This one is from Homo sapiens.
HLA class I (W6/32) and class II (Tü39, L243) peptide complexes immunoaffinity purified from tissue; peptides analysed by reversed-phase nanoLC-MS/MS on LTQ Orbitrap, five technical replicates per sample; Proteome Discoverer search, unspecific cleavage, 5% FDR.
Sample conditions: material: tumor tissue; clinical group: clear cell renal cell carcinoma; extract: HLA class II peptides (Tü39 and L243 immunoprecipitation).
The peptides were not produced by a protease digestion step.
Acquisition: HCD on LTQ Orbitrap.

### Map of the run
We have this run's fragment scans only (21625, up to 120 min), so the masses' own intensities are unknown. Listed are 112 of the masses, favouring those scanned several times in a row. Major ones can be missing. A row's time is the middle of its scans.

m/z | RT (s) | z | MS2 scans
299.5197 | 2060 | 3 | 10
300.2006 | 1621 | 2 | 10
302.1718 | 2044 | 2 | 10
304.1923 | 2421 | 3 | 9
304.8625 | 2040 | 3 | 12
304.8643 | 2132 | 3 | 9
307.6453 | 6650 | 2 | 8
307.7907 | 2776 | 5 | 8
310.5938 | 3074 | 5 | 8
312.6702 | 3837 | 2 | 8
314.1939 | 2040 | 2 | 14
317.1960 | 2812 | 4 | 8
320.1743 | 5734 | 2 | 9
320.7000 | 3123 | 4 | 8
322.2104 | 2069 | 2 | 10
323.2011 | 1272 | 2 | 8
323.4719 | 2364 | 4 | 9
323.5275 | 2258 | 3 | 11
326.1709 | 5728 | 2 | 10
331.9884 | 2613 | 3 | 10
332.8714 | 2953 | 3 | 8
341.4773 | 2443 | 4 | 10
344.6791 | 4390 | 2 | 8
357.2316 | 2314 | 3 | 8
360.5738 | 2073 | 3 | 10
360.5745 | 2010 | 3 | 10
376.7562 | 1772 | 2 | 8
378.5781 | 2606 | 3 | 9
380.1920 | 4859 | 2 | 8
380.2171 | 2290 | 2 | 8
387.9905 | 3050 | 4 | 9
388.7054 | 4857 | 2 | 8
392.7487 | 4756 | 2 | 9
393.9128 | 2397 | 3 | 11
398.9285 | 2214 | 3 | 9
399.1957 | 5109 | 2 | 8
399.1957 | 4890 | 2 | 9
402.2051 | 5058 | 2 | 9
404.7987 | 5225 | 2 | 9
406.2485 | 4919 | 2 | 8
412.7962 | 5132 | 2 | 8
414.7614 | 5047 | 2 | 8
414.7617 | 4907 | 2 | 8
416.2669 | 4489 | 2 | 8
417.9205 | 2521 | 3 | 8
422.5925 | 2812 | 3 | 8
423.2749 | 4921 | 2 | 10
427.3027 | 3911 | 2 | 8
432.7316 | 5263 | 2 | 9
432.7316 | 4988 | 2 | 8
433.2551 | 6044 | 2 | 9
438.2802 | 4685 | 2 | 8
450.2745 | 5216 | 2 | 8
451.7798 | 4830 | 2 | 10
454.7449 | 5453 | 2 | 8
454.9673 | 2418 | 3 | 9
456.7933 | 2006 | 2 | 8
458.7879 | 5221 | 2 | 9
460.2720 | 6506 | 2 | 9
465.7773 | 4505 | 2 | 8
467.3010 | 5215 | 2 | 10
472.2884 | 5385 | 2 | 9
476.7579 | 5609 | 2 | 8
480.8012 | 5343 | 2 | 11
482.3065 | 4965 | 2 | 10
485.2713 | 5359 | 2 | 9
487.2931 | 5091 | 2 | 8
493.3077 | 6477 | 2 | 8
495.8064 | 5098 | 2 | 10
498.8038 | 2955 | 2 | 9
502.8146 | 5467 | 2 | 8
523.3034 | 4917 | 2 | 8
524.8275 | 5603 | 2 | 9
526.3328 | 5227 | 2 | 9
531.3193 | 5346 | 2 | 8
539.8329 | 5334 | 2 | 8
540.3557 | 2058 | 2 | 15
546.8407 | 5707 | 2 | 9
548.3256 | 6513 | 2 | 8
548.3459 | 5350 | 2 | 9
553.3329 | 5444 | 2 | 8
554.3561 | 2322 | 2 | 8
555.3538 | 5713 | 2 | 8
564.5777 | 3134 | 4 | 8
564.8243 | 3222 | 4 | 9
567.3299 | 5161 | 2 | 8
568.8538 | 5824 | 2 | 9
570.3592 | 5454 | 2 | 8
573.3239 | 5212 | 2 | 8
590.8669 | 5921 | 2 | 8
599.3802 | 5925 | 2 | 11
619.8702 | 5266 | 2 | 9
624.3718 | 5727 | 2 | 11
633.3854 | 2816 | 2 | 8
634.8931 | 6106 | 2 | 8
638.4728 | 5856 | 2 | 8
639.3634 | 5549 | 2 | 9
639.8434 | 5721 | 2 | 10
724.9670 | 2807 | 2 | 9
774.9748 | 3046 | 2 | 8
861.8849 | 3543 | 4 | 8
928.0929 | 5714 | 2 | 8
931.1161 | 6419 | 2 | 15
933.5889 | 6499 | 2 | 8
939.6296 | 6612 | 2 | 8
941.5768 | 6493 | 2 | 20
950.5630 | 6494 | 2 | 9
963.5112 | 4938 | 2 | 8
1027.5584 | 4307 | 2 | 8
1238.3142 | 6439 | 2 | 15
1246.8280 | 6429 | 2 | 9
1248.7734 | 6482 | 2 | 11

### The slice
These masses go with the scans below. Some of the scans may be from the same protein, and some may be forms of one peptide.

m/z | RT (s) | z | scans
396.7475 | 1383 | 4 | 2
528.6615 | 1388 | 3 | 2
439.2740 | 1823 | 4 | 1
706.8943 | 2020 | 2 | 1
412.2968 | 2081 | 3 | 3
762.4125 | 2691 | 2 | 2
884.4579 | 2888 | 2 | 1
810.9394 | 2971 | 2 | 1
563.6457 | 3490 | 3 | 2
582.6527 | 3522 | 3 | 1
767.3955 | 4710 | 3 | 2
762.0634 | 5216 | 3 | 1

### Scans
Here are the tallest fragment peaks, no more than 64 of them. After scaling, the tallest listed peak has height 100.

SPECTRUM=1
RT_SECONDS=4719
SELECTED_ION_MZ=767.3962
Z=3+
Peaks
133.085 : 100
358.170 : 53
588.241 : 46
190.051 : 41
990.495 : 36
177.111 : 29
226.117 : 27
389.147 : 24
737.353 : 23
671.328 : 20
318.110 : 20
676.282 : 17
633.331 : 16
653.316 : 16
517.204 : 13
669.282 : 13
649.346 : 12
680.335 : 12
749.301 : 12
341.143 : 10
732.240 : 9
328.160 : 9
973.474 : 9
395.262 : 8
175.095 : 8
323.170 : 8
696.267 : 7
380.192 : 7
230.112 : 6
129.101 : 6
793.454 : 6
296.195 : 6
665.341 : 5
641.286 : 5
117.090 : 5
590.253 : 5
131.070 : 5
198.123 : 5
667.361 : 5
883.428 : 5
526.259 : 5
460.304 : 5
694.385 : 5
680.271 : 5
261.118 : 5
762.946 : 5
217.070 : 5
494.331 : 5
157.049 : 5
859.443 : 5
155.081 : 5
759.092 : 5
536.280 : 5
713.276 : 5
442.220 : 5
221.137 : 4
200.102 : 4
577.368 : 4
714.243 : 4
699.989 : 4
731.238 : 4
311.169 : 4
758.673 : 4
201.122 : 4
Assignments: 190.051 b(1), 226.117 internal-GPA, 261.118 y(2), 296.195 internal-PVV, 311.169 internal-PGVG, 318.110 b(2), 323.170 internal-PGPA, 328.160 internal-QAQ, 341.143 y(3)-NH3, 358.170 y(3), 389.147 b(3), 395.262 internal-PVVV, 494.331 internal-PVVVV, 517.204 b(4), 526.259 y(5), 588.241 b(5), 680.335 y(7), 737.353 y(8), 883.428 b(8), 973.474 y(11)-NH3, 990.495 y(11)
Sequences that fit:
#1 (ac)-M(ox)QAQAPVVVVTQPGVGPGPAPQN [99%]
Protein: Placenta-specific gene 8 protein (PLAC8, Q9NZF1)

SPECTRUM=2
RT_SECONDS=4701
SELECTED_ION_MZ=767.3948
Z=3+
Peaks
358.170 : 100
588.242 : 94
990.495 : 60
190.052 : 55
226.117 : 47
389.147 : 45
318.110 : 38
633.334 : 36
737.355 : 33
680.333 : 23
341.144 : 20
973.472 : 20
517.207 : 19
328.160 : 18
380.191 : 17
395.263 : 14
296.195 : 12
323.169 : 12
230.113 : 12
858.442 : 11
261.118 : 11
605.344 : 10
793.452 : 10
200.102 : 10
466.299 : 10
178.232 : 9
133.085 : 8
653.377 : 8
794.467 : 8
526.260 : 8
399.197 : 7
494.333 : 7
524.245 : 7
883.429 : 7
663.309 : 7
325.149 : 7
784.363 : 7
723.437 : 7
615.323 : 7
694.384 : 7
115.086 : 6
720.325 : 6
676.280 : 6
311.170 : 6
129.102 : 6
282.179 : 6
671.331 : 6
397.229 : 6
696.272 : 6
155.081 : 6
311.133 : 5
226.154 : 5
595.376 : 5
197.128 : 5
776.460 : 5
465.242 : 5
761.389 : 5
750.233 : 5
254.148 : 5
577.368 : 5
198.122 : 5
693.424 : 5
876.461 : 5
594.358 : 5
The same precursor as scan 1 and at about the same time. The peaks in common include scan 1's b(5), b(8), y(2), y(3), y(5), y(7), y(8) and y(11).
Assignments: 155.081 internal-PG, 190.052 b(1), 197.128 internal-PV, 198.122 internal-QP-CO, 200.102 internal-QA, 226.117 internal-QP, 230.113 internal-TQ, 254.148 internal-PGV, 261.118 y(2), 296.195 internal-PVV, 311.170 internal-PGVG, 318.110 b(2), 323.169 internal-PGPA, 325.149 b(3)-CH4SO, 328.160 internal-QAQ, 341.144 y(3)-NH3, 358.170 y(3), 389.147 b(3), 395.263 internal-PVVV, 399.197 internal-QAQA, 465.242 internal-PGVGPG, 494.333 internal-PVVVV, 517.207 b(4), 524.245 b(5)-CH4SO, 526.260 y(5), 588.242 b(5), 595.376 internal-PVVVVT, 663.309 y(7)-NH3, 680.333 y(7), 720.325 y(8)-NH3, 737.355 y(8), 761.389 parent-H2O 3+, 784.363 b(7), 883.429 b(8), 973.472 y(11)-NH3, 990.495 y(11)
Sequences that fit:
#1 (ac)-M(ox)QAQAPVVVVTQPGVGPGPAPQN [99%]
Protein: Placenta-specific gene 8 protein (PLAC8, Q9NZF1)

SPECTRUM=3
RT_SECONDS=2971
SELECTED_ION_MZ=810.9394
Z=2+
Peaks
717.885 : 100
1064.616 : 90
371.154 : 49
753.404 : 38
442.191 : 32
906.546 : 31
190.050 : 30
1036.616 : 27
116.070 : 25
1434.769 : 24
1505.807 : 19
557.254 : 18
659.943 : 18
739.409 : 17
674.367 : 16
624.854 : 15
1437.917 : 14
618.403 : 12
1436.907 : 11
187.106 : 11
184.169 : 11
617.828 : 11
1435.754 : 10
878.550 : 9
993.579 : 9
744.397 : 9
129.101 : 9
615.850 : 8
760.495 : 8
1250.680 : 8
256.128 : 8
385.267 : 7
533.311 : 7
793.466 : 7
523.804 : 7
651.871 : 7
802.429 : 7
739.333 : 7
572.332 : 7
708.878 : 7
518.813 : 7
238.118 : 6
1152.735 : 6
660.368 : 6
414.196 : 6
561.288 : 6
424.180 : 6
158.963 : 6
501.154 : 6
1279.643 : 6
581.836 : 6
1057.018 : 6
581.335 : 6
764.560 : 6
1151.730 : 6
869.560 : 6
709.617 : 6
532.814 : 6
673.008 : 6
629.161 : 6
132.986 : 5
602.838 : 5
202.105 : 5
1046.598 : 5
Assignments: 116.070 y(1), 187.106 y(2), 238.118 internal-SAP-H2O, 256.128 internal-SAP, 371.154 internal-PSAD, 442.191 y(5)-H2O, 523.804 b(11)-H2O 2+, 532.814 b(11) 2+, 533.311 b(11) 2+ isotope, 557.254 y(6), 572.332 b(12)-H2O 2+, 615.850 b(13)-H2O 2+, 624.854 b(13) 2+, 660.368 b(14) 2+, 708.878 b(15)-H2O 2+, 717.885 b(15) 2+, 744.397 b(16)-H2O 2+, 753.404 b(16) 2+, 793.466 b(8), 802.429 parent-NH3 2+, 878.550 a(9), 906.546 b(9), 993.579 b(10), 1036.616 a(11), 1046.598 b(11)-H2O, 1064.616 b(11), 1434.769 b(15), 1435.754 b(15) isotope, 1505.807 b(16)
Sequences that fit:
#1 (pyro)-QGGAKRVIISAPSADAP [99%]
Protein: Glyceraldehyde-3-phosphate dehydrogenase (GAPDH, P04406)

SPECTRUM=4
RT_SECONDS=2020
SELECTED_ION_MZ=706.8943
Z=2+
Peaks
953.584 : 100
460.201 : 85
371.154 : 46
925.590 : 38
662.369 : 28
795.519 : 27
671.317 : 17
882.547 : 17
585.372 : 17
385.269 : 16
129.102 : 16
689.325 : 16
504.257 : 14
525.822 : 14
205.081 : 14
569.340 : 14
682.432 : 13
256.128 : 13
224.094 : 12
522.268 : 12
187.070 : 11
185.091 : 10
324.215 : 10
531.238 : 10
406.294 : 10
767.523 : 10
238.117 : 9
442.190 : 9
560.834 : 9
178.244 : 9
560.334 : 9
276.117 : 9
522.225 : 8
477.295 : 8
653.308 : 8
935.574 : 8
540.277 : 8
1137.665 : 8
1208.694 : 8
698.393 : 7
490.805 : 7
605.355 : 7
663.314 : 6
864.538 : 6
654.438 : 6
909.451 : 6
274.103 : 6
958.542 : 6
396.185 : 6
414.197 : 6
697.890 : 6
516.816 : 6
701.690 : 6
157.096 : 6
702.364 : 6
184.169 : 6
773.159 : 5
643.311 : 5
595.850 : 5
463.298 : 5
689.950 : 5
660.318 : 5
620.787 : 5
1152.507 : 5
Assignments: 157.096 internal-PS-CO, 185.091 internal-PS, 187.070 y(2)-H2O, 205.081 y(2), 238.117 internal-SAP-H2O, 256.128 internal-SAP, 274.103 internal-SAD, 276.117 y(3), 371.154 internal-PSAD, 442.190 y(5)-H2O, 460.201 y(5), 477.295 b(10) 2+, 516.816 b(11)-H2O 2+, 525.822 b(11) 2+, 531.238 y(6), 560.334 b(12)-H2O 2+, 560.834 b(12)-H2O 2+ isotope, 595.850 b(13)-H2O 2+, 654.438 a(7), 662.369 b(14) 2+, 682.432 b(7), 697.890 parent-H2O 2+, 698.393 parent-H2O 2+ isotope, 767.523 a(8), 795.519 b(8), 864.538 b(9)-H2O, 882.547 b(9), 925.590 a(10), 935.574 b(10)-H2O, 953.584 b(10), 1137.665 b(12), 1208.694 b(13)
Sequences that fit:
#1 GGAKRVIISAPSADA [99%]
Protein: Glyceraldehyde-3-phosphate dehydrogenase (GAPDH, P04406)

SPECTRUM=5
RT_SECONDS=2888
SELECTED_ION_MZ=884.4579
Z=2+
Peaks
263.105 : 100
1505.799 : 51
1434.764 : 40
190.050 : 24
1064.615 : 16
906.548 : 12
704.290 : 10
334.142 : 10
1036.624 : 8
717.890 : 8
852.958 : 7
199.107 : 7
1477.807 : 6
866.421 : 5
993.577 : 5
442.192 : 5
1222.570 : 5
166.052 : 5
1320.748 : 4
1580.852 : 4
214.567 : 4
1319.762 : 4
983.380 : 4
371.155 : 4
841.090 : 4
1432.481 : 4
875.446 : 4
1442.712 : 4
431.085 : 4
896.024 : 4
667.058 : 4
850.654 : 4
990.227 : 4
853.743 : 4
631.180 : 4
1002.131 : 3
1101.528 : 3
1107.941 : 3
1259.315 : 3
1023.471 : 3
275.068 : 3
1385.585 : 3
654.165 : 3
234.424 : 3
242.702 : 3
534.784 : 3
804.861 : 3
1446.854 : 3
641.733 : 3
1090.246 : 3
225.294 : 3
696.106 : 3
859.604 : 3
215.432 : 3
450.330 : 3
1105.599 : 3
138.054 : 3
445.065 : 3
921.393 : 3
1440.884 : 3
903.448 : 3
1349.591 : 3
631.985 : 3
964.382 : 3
Relative to scan 3, this peptide measures about 147.04 Da heavier. The peaks in common include scan 3's b(9), b(10), b(11), b(15), b(15) 2+ and b(16). Moved by the same mass: that scan's y(1) to 263.105 (y(2) here), y(2) to 334.142 (y(3) here), y(6) to 704.290 (y(7) here).
Assignments: 166.052 y(1), 199.107 y(2)-CH4SO, 263.105 y(2), 334.142 y(3), 371.155 internal-PSAD, 442.192 internal-PSADA, 704.290 y(7), 717.890 b(15) 2+, 875.446 parent-H2O 2+, 906.548 b(9), 993.577 b(10), 1036.624 a(11), 1064.615 b(11), 1434.764 b(15), 1477.807 a(16), 1505.799 b(16)
Sequences that fit:
#1 (pyro)-QGGAKRVIISAPSADAPM(ox) [90%]
Protein: Glyceraldehyde-3-phosphate dehydrogenase (GAPDH, P04406)

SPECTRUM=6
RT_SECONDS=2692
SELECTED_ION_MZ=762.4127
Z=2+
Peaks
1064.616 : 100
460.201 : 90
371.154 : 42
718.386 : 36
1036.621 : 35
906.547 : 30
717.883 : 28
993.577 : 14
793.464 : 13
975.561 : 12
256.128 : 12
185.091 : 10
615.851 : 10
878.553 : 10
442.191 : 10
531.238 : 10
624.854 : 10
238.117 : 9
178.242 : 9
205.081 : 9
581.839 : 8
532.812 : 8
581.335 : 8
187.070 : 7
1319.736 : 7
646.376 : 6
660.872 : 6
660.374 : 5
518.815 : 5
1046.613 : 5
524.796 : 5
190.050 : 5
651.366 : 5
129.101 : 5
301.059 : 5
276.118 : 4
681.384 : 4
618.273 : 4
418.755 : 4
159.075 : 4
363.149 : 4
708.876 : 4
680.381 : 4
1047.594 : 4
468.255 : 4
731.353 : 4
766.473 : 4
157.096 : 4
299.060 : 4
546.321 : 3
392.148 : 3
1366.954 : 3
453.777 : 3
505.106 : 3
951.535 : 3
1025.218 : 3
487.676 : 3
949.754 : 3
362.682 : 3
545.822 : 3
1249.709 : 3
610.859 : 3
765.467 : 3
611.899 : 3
Compared with scan 3, this peptide measures about 97.05 Da lighter. Shared peaks include scan 3's b(8), b(9), b(10), b(11), b(11) 2+, b(13) 2+, b(14) 2+ and b(15) 2+. Shifted by that mass: scan 3's y(6) to 460.201 (y(5) here).
Assignments: 157.096 internal-PS-CO, 159.075 internal-SA, 185.091 internal-PS, 187.070 y(2)-H2O, 205.081 y(2), 238.117 internal-SAP-H2O, 256.128 internal-SAP, 276.118 y(3), 363.149 y(4), 371.154 internal-PSAD, 442.191 y(5)-H2O, 453.777 b(9) 2+, 460.201 y(5), 531.238 y(6), 532.812 b(11) 2+, 615.851 b(13)-H2O 2+, 618.273 y(7), 624.854 b(13) 2+, 651.366 b(14)-H2O 2+, 660.374 b(14) 2+, 660.872 b(14) 2+ isotope, 680.381 b(7), 708.876 b(15)-H2O 2+, 717.883 b(15) 2+, 718.386 b(15) 2+ isotope, 731.353 y(8), 765.467 a(8), 793.464 b(8), 878.553 a(9), 906.547 b(9), 975.561 b(10)-H2O, 993.577 b(10), 1036.621 a(11), 1046.613 b(11)-H2O, 1047.594 b(11)-NH3, 1064.616 b(11), 1319.736 b(14)
Sequences that fit:
#1 (pyro)-QGGAKRVIISAPSADA [99%]
Protein: Glyceraldehyde-3-phosphate dehydrogenase (GAPDH, P04406)

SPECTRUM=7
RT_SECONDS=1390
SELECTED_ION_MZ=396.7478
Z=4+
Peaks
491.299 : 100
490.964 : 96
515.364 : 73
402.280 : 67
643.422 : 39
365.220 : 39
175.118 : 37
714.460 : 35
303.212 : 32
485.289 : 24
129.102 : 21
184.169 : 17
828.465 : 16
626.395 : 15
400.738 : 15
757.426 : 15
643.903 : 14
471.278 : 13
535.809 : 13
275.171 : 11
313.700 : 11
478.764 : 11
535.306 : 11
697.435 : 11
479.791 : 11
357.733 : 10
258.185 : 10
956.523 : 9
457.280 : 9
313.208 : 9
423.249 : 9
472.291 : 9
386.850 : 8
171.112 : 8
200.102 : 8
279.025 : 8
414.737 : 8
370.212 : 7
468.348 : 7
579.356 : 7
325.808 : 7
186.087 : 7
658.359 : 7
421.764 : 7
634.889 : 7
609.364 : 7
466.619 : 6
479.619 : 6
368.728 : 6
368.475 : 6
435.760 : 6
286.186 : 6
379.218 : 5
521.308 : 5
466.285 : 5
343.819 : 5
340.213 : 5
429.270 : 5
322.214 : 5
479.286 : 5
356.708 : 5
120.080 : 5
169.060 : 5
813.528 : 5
Assignments: 171.112 b(2), 175.118 y(1), 186.087 internal-GQ, 200.102 internal-AQ, 258.185 y(4) 2+, 286.186 y(2)-NH3, 303.212 y(2), 313.700 y(5)-NH3 2+, 322.214 y(5) 2+, 357.733 y(6) 2+, 368.475 y(13) 4+, 368.728 y(13) 4+ isotope, 402.280 y(3), 429.270 y(11) 3+, 435.760 b(8) 2+, 471.278 b(9) 2+, 490.964 y(13) 3+, 491.299 y(13) 3+ isotope, 515.364 y(4), 535.306 b(10) 2+, 535.809 b(10) 2+ isotope, 579.356 y(10) 2+, 626.395 y(5)-NH3, 634.889 y(11)-NH3 2+, 643.422 y(5), 697.435 y(6)-NH3, 714.460 y(6), 813.528 y(7)
Sequences that fit:
#1 IGQKRSTVAQLVKR [99%]
Protein: ATP synthase F(1) complex subunit alpha, mitochondrial (ATP5F1A, P25705)

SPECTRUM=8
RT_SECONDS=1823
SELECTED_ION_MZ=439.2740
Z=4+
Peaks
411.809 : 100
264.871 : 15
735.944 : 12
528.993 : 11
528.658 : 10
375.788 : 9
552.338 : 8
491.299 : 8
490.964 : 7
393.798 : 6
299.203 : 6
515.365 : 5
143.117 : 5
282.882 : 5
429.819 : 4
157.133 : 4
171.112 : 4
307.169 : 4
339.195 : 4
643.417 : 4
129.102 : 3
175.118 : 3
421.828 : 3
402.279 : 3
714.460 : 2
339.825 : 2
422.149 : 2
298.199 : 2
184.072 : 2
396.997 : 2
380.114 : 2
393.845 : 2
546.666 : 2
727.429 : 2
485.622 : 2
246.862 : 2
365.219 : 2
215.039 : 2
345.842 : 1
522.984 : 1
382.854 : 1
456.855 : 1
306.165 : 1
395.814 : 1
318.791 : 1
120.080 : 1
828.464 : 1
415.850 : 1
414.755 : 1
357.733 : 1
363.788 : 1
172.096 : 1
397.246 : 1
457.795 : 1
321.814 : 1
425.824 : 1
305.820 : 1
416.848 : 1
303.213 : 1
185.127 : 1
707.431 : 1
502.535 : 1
Compared with scan 7, this peptide measures about 170.10 Da heavier. Recurring here: scan 7's y(1), y(2), y(3), y(4), y(5), y(6), y(6) 2+ and y(13) 3+.
Assignments: 143.117 a(2), 171.112 b(2), 175.118 y(1), 303.213 y(2), 357.733 y(6) 2+, 402.279 y(3), 457.795 y(8) 2+, 490.964 y(13) 3+, 491.299 y(13) 3+ isotope, 515.365 y(4), 528.658 y(14) 3+, 528.993 y(14) 3+ isotope, 552.338 y(15) 3+, 643.417 y(5), 707.431 y(12) 2+, 714.460 y(6), 727.429 y(13)-NH3 2+, 735.944 y(13) 2+
Sequences that fit:
#1 VAIGQKRSTVAQLVKR [99%]
Protein: ATP synthase F(1) complex subunit alpha, mitochondrial (ATP5F1A, P25705)

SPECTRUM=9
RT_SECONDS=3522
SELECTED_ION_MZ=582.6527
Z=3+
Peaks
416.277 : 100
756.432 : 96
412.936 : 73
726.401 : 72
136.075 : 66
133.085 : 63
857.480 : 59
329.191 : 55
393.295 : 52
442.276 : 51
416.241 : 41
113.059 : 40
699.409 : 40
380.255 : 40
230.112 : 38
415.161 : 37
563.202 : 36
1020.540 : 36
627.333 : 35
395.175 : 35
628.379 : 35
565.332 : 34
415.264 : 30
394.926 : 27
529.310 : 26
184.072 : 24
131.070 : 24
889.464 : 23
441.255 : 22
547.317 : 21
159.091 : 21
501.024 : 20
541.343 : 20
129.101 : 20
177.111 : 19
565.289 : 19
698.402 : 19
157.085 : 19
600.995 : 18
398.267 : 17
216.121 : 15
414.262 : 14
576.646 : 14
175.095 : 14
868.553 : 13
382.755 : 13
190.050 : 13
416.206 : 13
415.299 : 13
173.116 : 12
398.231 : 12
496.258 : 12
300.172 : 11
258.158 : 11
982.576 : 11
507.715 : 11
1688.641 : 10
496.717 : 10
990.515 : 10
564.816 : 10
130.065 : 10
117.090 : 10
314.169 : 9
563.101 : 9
Assignments: 136.075 immonium Y, 159.091 immonium W, 230.112 internal-TGA, 314.169 b(5) 2+, 329.191 y(3), 441.255 b(4), 442.276 y(4), 541.343 y(5), 576.646 parent-H2O 3+, 627.333 b(5), 628.379 y(6), 698.402 a(6), 699.409 y(7), 726.401 b(6), 756.432 y(8), 857.480 y(9), 889.464 b(7), 990.515 b(8), 1020.540 y(10)
Sequences that fit:
#1 GRQVWVYTGASVLGPR [99%]
Protein: Matrix metalloproteinase-9 (MMP9, P14780)

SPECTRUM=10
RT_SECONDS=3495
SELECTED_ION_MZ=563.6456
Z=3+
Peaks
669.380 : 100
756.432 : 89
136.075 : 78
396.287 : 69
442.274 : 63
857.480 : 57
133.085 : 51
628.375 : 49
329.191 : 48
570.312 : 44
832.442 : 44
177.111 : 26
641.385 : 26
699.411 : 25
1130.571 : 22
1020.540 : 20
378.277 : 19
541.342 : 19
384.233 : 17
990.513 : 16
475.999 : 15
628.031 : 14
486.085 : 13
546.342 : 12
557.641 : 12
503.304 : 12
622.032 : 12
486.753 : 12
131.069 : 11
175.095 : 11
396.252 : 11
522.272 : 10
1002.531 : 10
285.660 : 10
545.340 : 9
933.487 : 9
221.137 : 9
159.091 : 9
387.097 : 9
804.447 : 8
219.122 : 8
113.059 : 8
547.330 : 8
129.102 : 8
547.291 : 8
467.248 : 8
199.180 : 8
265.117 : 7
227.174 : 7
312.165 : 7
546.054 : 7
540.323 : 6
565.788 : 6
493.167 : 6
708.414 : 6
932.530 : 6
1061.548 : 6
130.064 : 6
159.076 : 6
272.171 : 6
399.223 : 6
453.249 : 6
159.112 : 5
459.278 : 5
Against scan 9, this peptide measures about 57.02 Da lighter. Recurring here: that scan's y(3), y(4), y(5), y(6), y(7), y(8), y(9) and y(10). Moved by the same mass, divided by the ion's charge: scan 9's b(4) to 384.233 (b(3) here), b(5) to 570.312 (b(4) here), b(5) 2+ to 285.660 (b(4) 2+ here), b(6) to 669.380 (b(5) here), b(7) to 832.442 (b(6) here).
Assignments: 136.075 immonium Y, 159.076 internal-TG, 159.091 immonium W, 265.117 internal-YT, 272.171 y(2), 285.660 b(4) 2+, 312.165 y(3)-NH3, 329.191 y(3), 384.233 b(3), 442.274 y(4), 467.248 b(7) 2+, 486.753 b(8)-H2O 2+, 522.272 b(9)-H2O 2+, 541.342 y(5), 557.641 parent-H2O 3+, 565.788 b(10)-H2O 2+, 570.312 b(4), 628.375 y(6), 641.385 a(5), 669.380 b(5), 699.411 y(7), 756.432 y(8), 804.447 a(6), 832.442 b(6), 857.480 y(9), 933.487 b(7), 990.513 b(8), 1002.531 y(10)-H2O, 1020.540 y(10), 1061.548 b(9), 1130.571 b(10)-H2O
Sequences that fit:
#1 RQVWVYTGASVLGPR [99%]
Protein: Matrix metalloproteinase-9 (MMP9, P14780)

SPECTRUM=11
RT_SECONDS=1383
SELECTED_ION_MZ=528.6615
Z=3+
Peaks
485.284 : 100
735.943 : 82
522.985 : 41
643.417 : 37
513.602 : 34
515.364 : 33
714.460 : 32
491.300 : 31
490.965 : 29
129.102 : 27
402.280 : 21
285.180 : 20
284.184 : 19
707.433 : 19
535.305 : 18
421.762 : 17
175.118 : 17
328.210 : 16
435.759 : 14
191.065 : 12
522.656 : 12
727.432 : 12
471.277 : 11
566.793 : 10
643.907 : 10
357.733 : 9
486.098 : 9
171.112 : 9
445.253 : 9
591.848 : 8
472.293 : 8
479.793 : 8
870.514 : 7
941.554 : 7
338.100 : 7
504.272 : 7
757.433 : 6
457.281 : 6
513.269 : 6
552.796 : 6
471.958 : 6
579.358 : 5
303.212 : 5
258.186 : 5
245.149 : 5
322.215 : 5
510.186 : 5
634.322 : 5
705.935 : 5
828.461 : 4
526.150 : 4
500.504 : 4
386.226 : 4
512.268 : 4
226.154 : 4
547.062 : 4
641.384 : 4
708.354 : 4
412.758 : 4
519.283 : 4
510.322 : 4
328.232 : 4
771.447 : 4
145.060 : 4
Same neutral mass as scan 7, at another charge and at about the same time. The peaks in common include that scan's y(4), y(4) 2+, y(5), y(5) 2+, y(6), y(6) 2+, y(10) 2+ and y(13) 3+.
Assignments: 171.112 b(2), 175.118 y(1), 258.186 y(4) 2+, 303.212 y(2), 322.215 y(5) 2+, 357.733 y(6) 2+, 386.226 b(7) 2+, 402.280 y(3), 435.759 b(8) 2+, 471.277 b(9) 2+, 471.958 y(12) 3+, 472.293 y(12) 3+ isotope, 490.965 y(13) 3+, 491.300 y(13) 3+ isotope, 515.364 y(4), 522.656 parent-H2O 3+, 522.985 parent-NH3 3+, 535.305 b(10) 2+, 579.358 y(10) 2+, 591.848 b(11) 2+, 641.384 b(12) 2+, 643.417 y(5), 707.433 y(12) 2+, 714.460 y(6), 727.432 y(13)-NH3 2+, 735.943 y(13) 2+, 771.447 b(7), 870.514 b(8), 941.554 b(9)
Sequences that fit:
#1 IGQKRSTVAQLVKR [99%]
Protein: ATP synthase F(1) complex subunit alpha, mitochondrial (ATP5F1A, P25705)

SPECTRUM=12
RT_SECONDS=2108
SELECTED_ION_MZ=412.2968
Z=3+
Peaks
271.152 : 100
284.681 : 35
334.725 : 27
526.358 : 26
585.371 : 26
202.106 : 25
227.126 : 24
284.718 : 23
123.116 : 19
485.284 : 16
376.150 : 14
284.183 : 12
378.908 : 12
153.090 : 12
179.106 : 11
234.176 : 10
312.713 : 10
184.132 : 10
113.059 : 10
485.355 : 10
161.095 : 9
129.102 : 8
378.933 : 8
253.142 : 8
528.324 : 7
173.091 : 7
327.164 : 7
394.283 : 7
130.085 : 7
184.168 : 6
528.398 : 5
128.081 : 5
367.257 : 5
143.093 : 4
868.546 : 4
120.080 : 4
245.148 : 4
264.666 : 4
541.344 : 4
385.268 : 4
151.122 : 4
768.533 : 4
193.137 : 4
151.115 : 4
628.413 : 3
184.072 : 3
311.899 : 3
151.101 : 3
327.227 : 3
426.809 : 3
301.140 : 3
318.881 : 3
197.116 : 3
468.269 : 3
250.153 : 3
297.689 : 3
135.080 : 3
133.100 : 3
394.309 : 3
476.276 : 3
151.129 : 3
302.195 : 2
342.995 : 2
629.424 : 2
Assignments: none
Sequences that fit: unidentified

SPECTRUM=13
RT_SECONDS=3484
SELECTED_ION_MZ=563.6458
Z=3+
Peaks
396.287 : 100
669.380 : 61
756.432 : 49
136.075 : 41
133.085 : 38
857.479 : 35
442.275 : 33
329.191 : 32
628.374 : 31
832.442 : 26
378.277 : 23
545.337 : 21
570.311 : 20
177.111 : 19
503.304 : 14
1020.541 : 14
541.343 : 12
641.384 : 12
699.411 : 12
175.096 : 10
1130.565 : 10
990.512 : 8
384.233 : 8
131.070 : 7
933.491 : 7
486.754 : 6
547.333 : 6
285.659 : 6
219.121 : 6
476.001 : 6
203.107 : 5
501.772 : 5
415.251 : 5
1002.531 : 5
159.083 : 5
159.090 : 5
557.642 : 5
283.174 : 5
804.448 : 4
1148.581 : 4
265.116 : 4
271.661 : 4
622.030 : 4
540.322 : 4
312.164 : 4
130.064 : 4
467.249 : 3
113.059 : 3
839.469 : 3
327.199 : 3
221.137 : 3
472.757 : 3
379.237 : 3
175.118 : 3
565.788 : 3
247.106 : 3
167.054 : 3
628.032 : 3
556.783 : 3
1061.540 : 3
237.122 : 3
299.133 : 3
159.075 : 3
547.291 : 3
The same precursor as scan 10 and at about the same time. The peaks in common include scan 10's y(3), y(4), y(5), y(6), y(7), y(8), y(9) and y(10).
Assignments: 136.075 immonium Y, 159.075 internal-TG, 159.090 immonium W, 175.118 y(1), 237.122 internal-YT-CO, 247.106 internal-YT-H2O, 265.116 internal-YT, 285.659 b(4) 2+, 312.164 y(3)-NH3, 329.191 y(3), 384.233 b(3), 442.275 y(4), 467.249 b(7) 2+, 486.754 b(8)-H2O 2+, 501.772 y(10)-H2O 2+, 541.343 y(5), 557.642 parent-H2O 3+, 565.788 b(10)-H2O 2+, 570.311 b(4), 628.374 y(6), 641.384 a(5), 669.380 b(5), 699.411 y(7), 756.432 y(8), 804.448 a(6), 832.442 b(6), 839.469 y(9)-H2O, 857.479 y(9), 933.491 b(7), 990.512 b(8), 1002.531 y(10)-H2O, 1020.541 y(10), 1061.540 b(9), 1130.565 b(10)-H2O, 1148.581 b(10)
Sequences that fit:
#1 RQVWVYTGASVLGPR [99%]
Protein: Matrix metalloproteinase-9 (MMP9, P14780)

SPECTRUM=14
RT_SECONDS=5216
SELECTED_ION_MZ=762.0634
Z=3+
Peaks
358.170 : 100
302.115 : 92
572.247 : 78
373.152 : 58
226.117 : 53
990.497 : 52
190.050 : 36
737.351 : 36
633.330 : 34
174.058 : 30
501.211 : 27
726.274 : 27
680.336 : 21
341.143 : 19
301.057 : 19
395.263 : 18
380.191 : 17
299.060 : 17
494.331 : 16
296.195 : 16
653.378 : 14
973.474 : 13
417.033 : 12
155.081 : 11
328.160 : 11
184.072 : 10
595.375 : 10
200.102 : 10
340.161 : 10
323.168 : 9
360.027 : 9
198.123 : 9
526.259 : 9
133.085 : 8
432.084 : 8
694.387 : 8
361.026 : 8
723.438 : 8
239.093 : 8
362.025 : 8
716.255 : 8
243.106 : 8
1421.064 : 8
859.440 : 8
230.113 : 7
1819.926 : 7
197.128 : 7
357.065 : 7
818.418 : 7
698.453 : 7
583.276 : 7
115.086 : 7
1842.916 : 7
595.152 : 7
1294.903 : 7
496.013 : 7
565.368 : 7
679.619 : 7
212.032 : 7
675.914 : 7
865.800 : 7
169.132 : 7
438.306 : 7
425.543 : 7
Relative to scan 2, this peptide measures about 15.99 Da lighter. Recurring here: that scan's y(3), y(5), y(7), y(8) and y(11). Shifted by that mass: scan 2's b(1) to 174.058, b(2) to 302.115, b(3) to 373.152, b(4) to 501.211, b(5) to 572.247.
Assignments: 155.081 internal-PG, 169.132 internal-PV-CO, 174.058 b(1), 197.128 internal-PV, 198.123 internal-QP-CO, 200.102 internal-QA, 226.117 internal-QP, 230.113 internal-TQ, 243.106 y(2)-H2O, 296.195 internal-PVV, 302.115 b(2), 323.168 internal-PGPA, 328.160 internal-QAQ, 340.161 y(3)-H2O, 341.143 y(3)-NH3, 358.170 y(3), 373.152 b(3), 395.263 internal-PVVV, 494.331 internal-PVVVV, 501.211 b(4), 526.259 y(5), 572.247 b(5), 583.276 y(6), 595.375 internal-PVVVVT, 680.336 y(7), 737.351 y(8), 973.474 y(11)-NH3, 990.497 y(11)
Sequences that fit:
#1 (ac)-MQAQAPVVVVTQPGVGPGPAPQN [99%]
Protein: Placenta-specific gene 8 protein (PLAC8, Q9NZF1)

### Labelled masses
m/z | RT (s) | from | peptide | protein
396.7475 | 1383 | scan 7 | IGQKRSTVAQLVKR | ATP5F1A
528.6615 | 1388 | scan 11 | IGQKRSTVAQLVKR | ATP5F1A
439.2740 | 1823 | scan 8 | VAIGQKRSTVAQLVKR | ATP5F1A
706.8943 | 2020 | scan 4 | GGAKRVIISAPSADA | GAPDH
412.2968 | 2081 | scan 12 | unknown | -
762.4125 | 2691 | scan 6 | (pyro)-QGGAKRVIISAPSADA | GAPDH
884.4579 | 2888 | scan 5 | (pyro)-QGGAKRVIISAPSADAPM(ox) | GAPDH
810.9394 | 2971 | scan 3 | (pyro)-QGGAKRVIISAPSADAP | GAPDH
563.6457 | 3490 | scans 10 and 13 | RQVWVYTGASVLGPR | MMP9
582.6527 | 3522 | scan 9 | GRQVWVYTGASVLGPR | MMP9
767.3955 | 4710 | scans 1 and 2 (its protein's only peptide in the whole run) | (ac)-M(ox)QAQAPVVVVTQPGVGPGPAPQN | PLAC8 (rests on one peptide)
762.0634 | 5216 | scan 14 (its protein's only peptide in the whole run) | (ac)-MQAQAPVVVVTQPGVGPGPAPQN | PLAC8 (rests on one peptide)

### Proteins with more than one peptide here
- Scans 3, 4, 5 and 6: 4 peptides of Glyceraldehyde-3-phosphate dehydrogenase (GAPDH, P04406). These scans cover residues 113-130 of its 335 residues.
- Scans 7, 8 and 11: 2 peptides of ATP synthase F(1) complex subunit alpha, mitochondrial (ATP5F1A, P25705). These scans cover residues 247-262 of its 553 residues.
- Scans 9, 10 and 13: 2 peptides of Matrix metalloproteinase-9 (MMP9, P14780). These scans cover residues 584-599 of its 707 residues.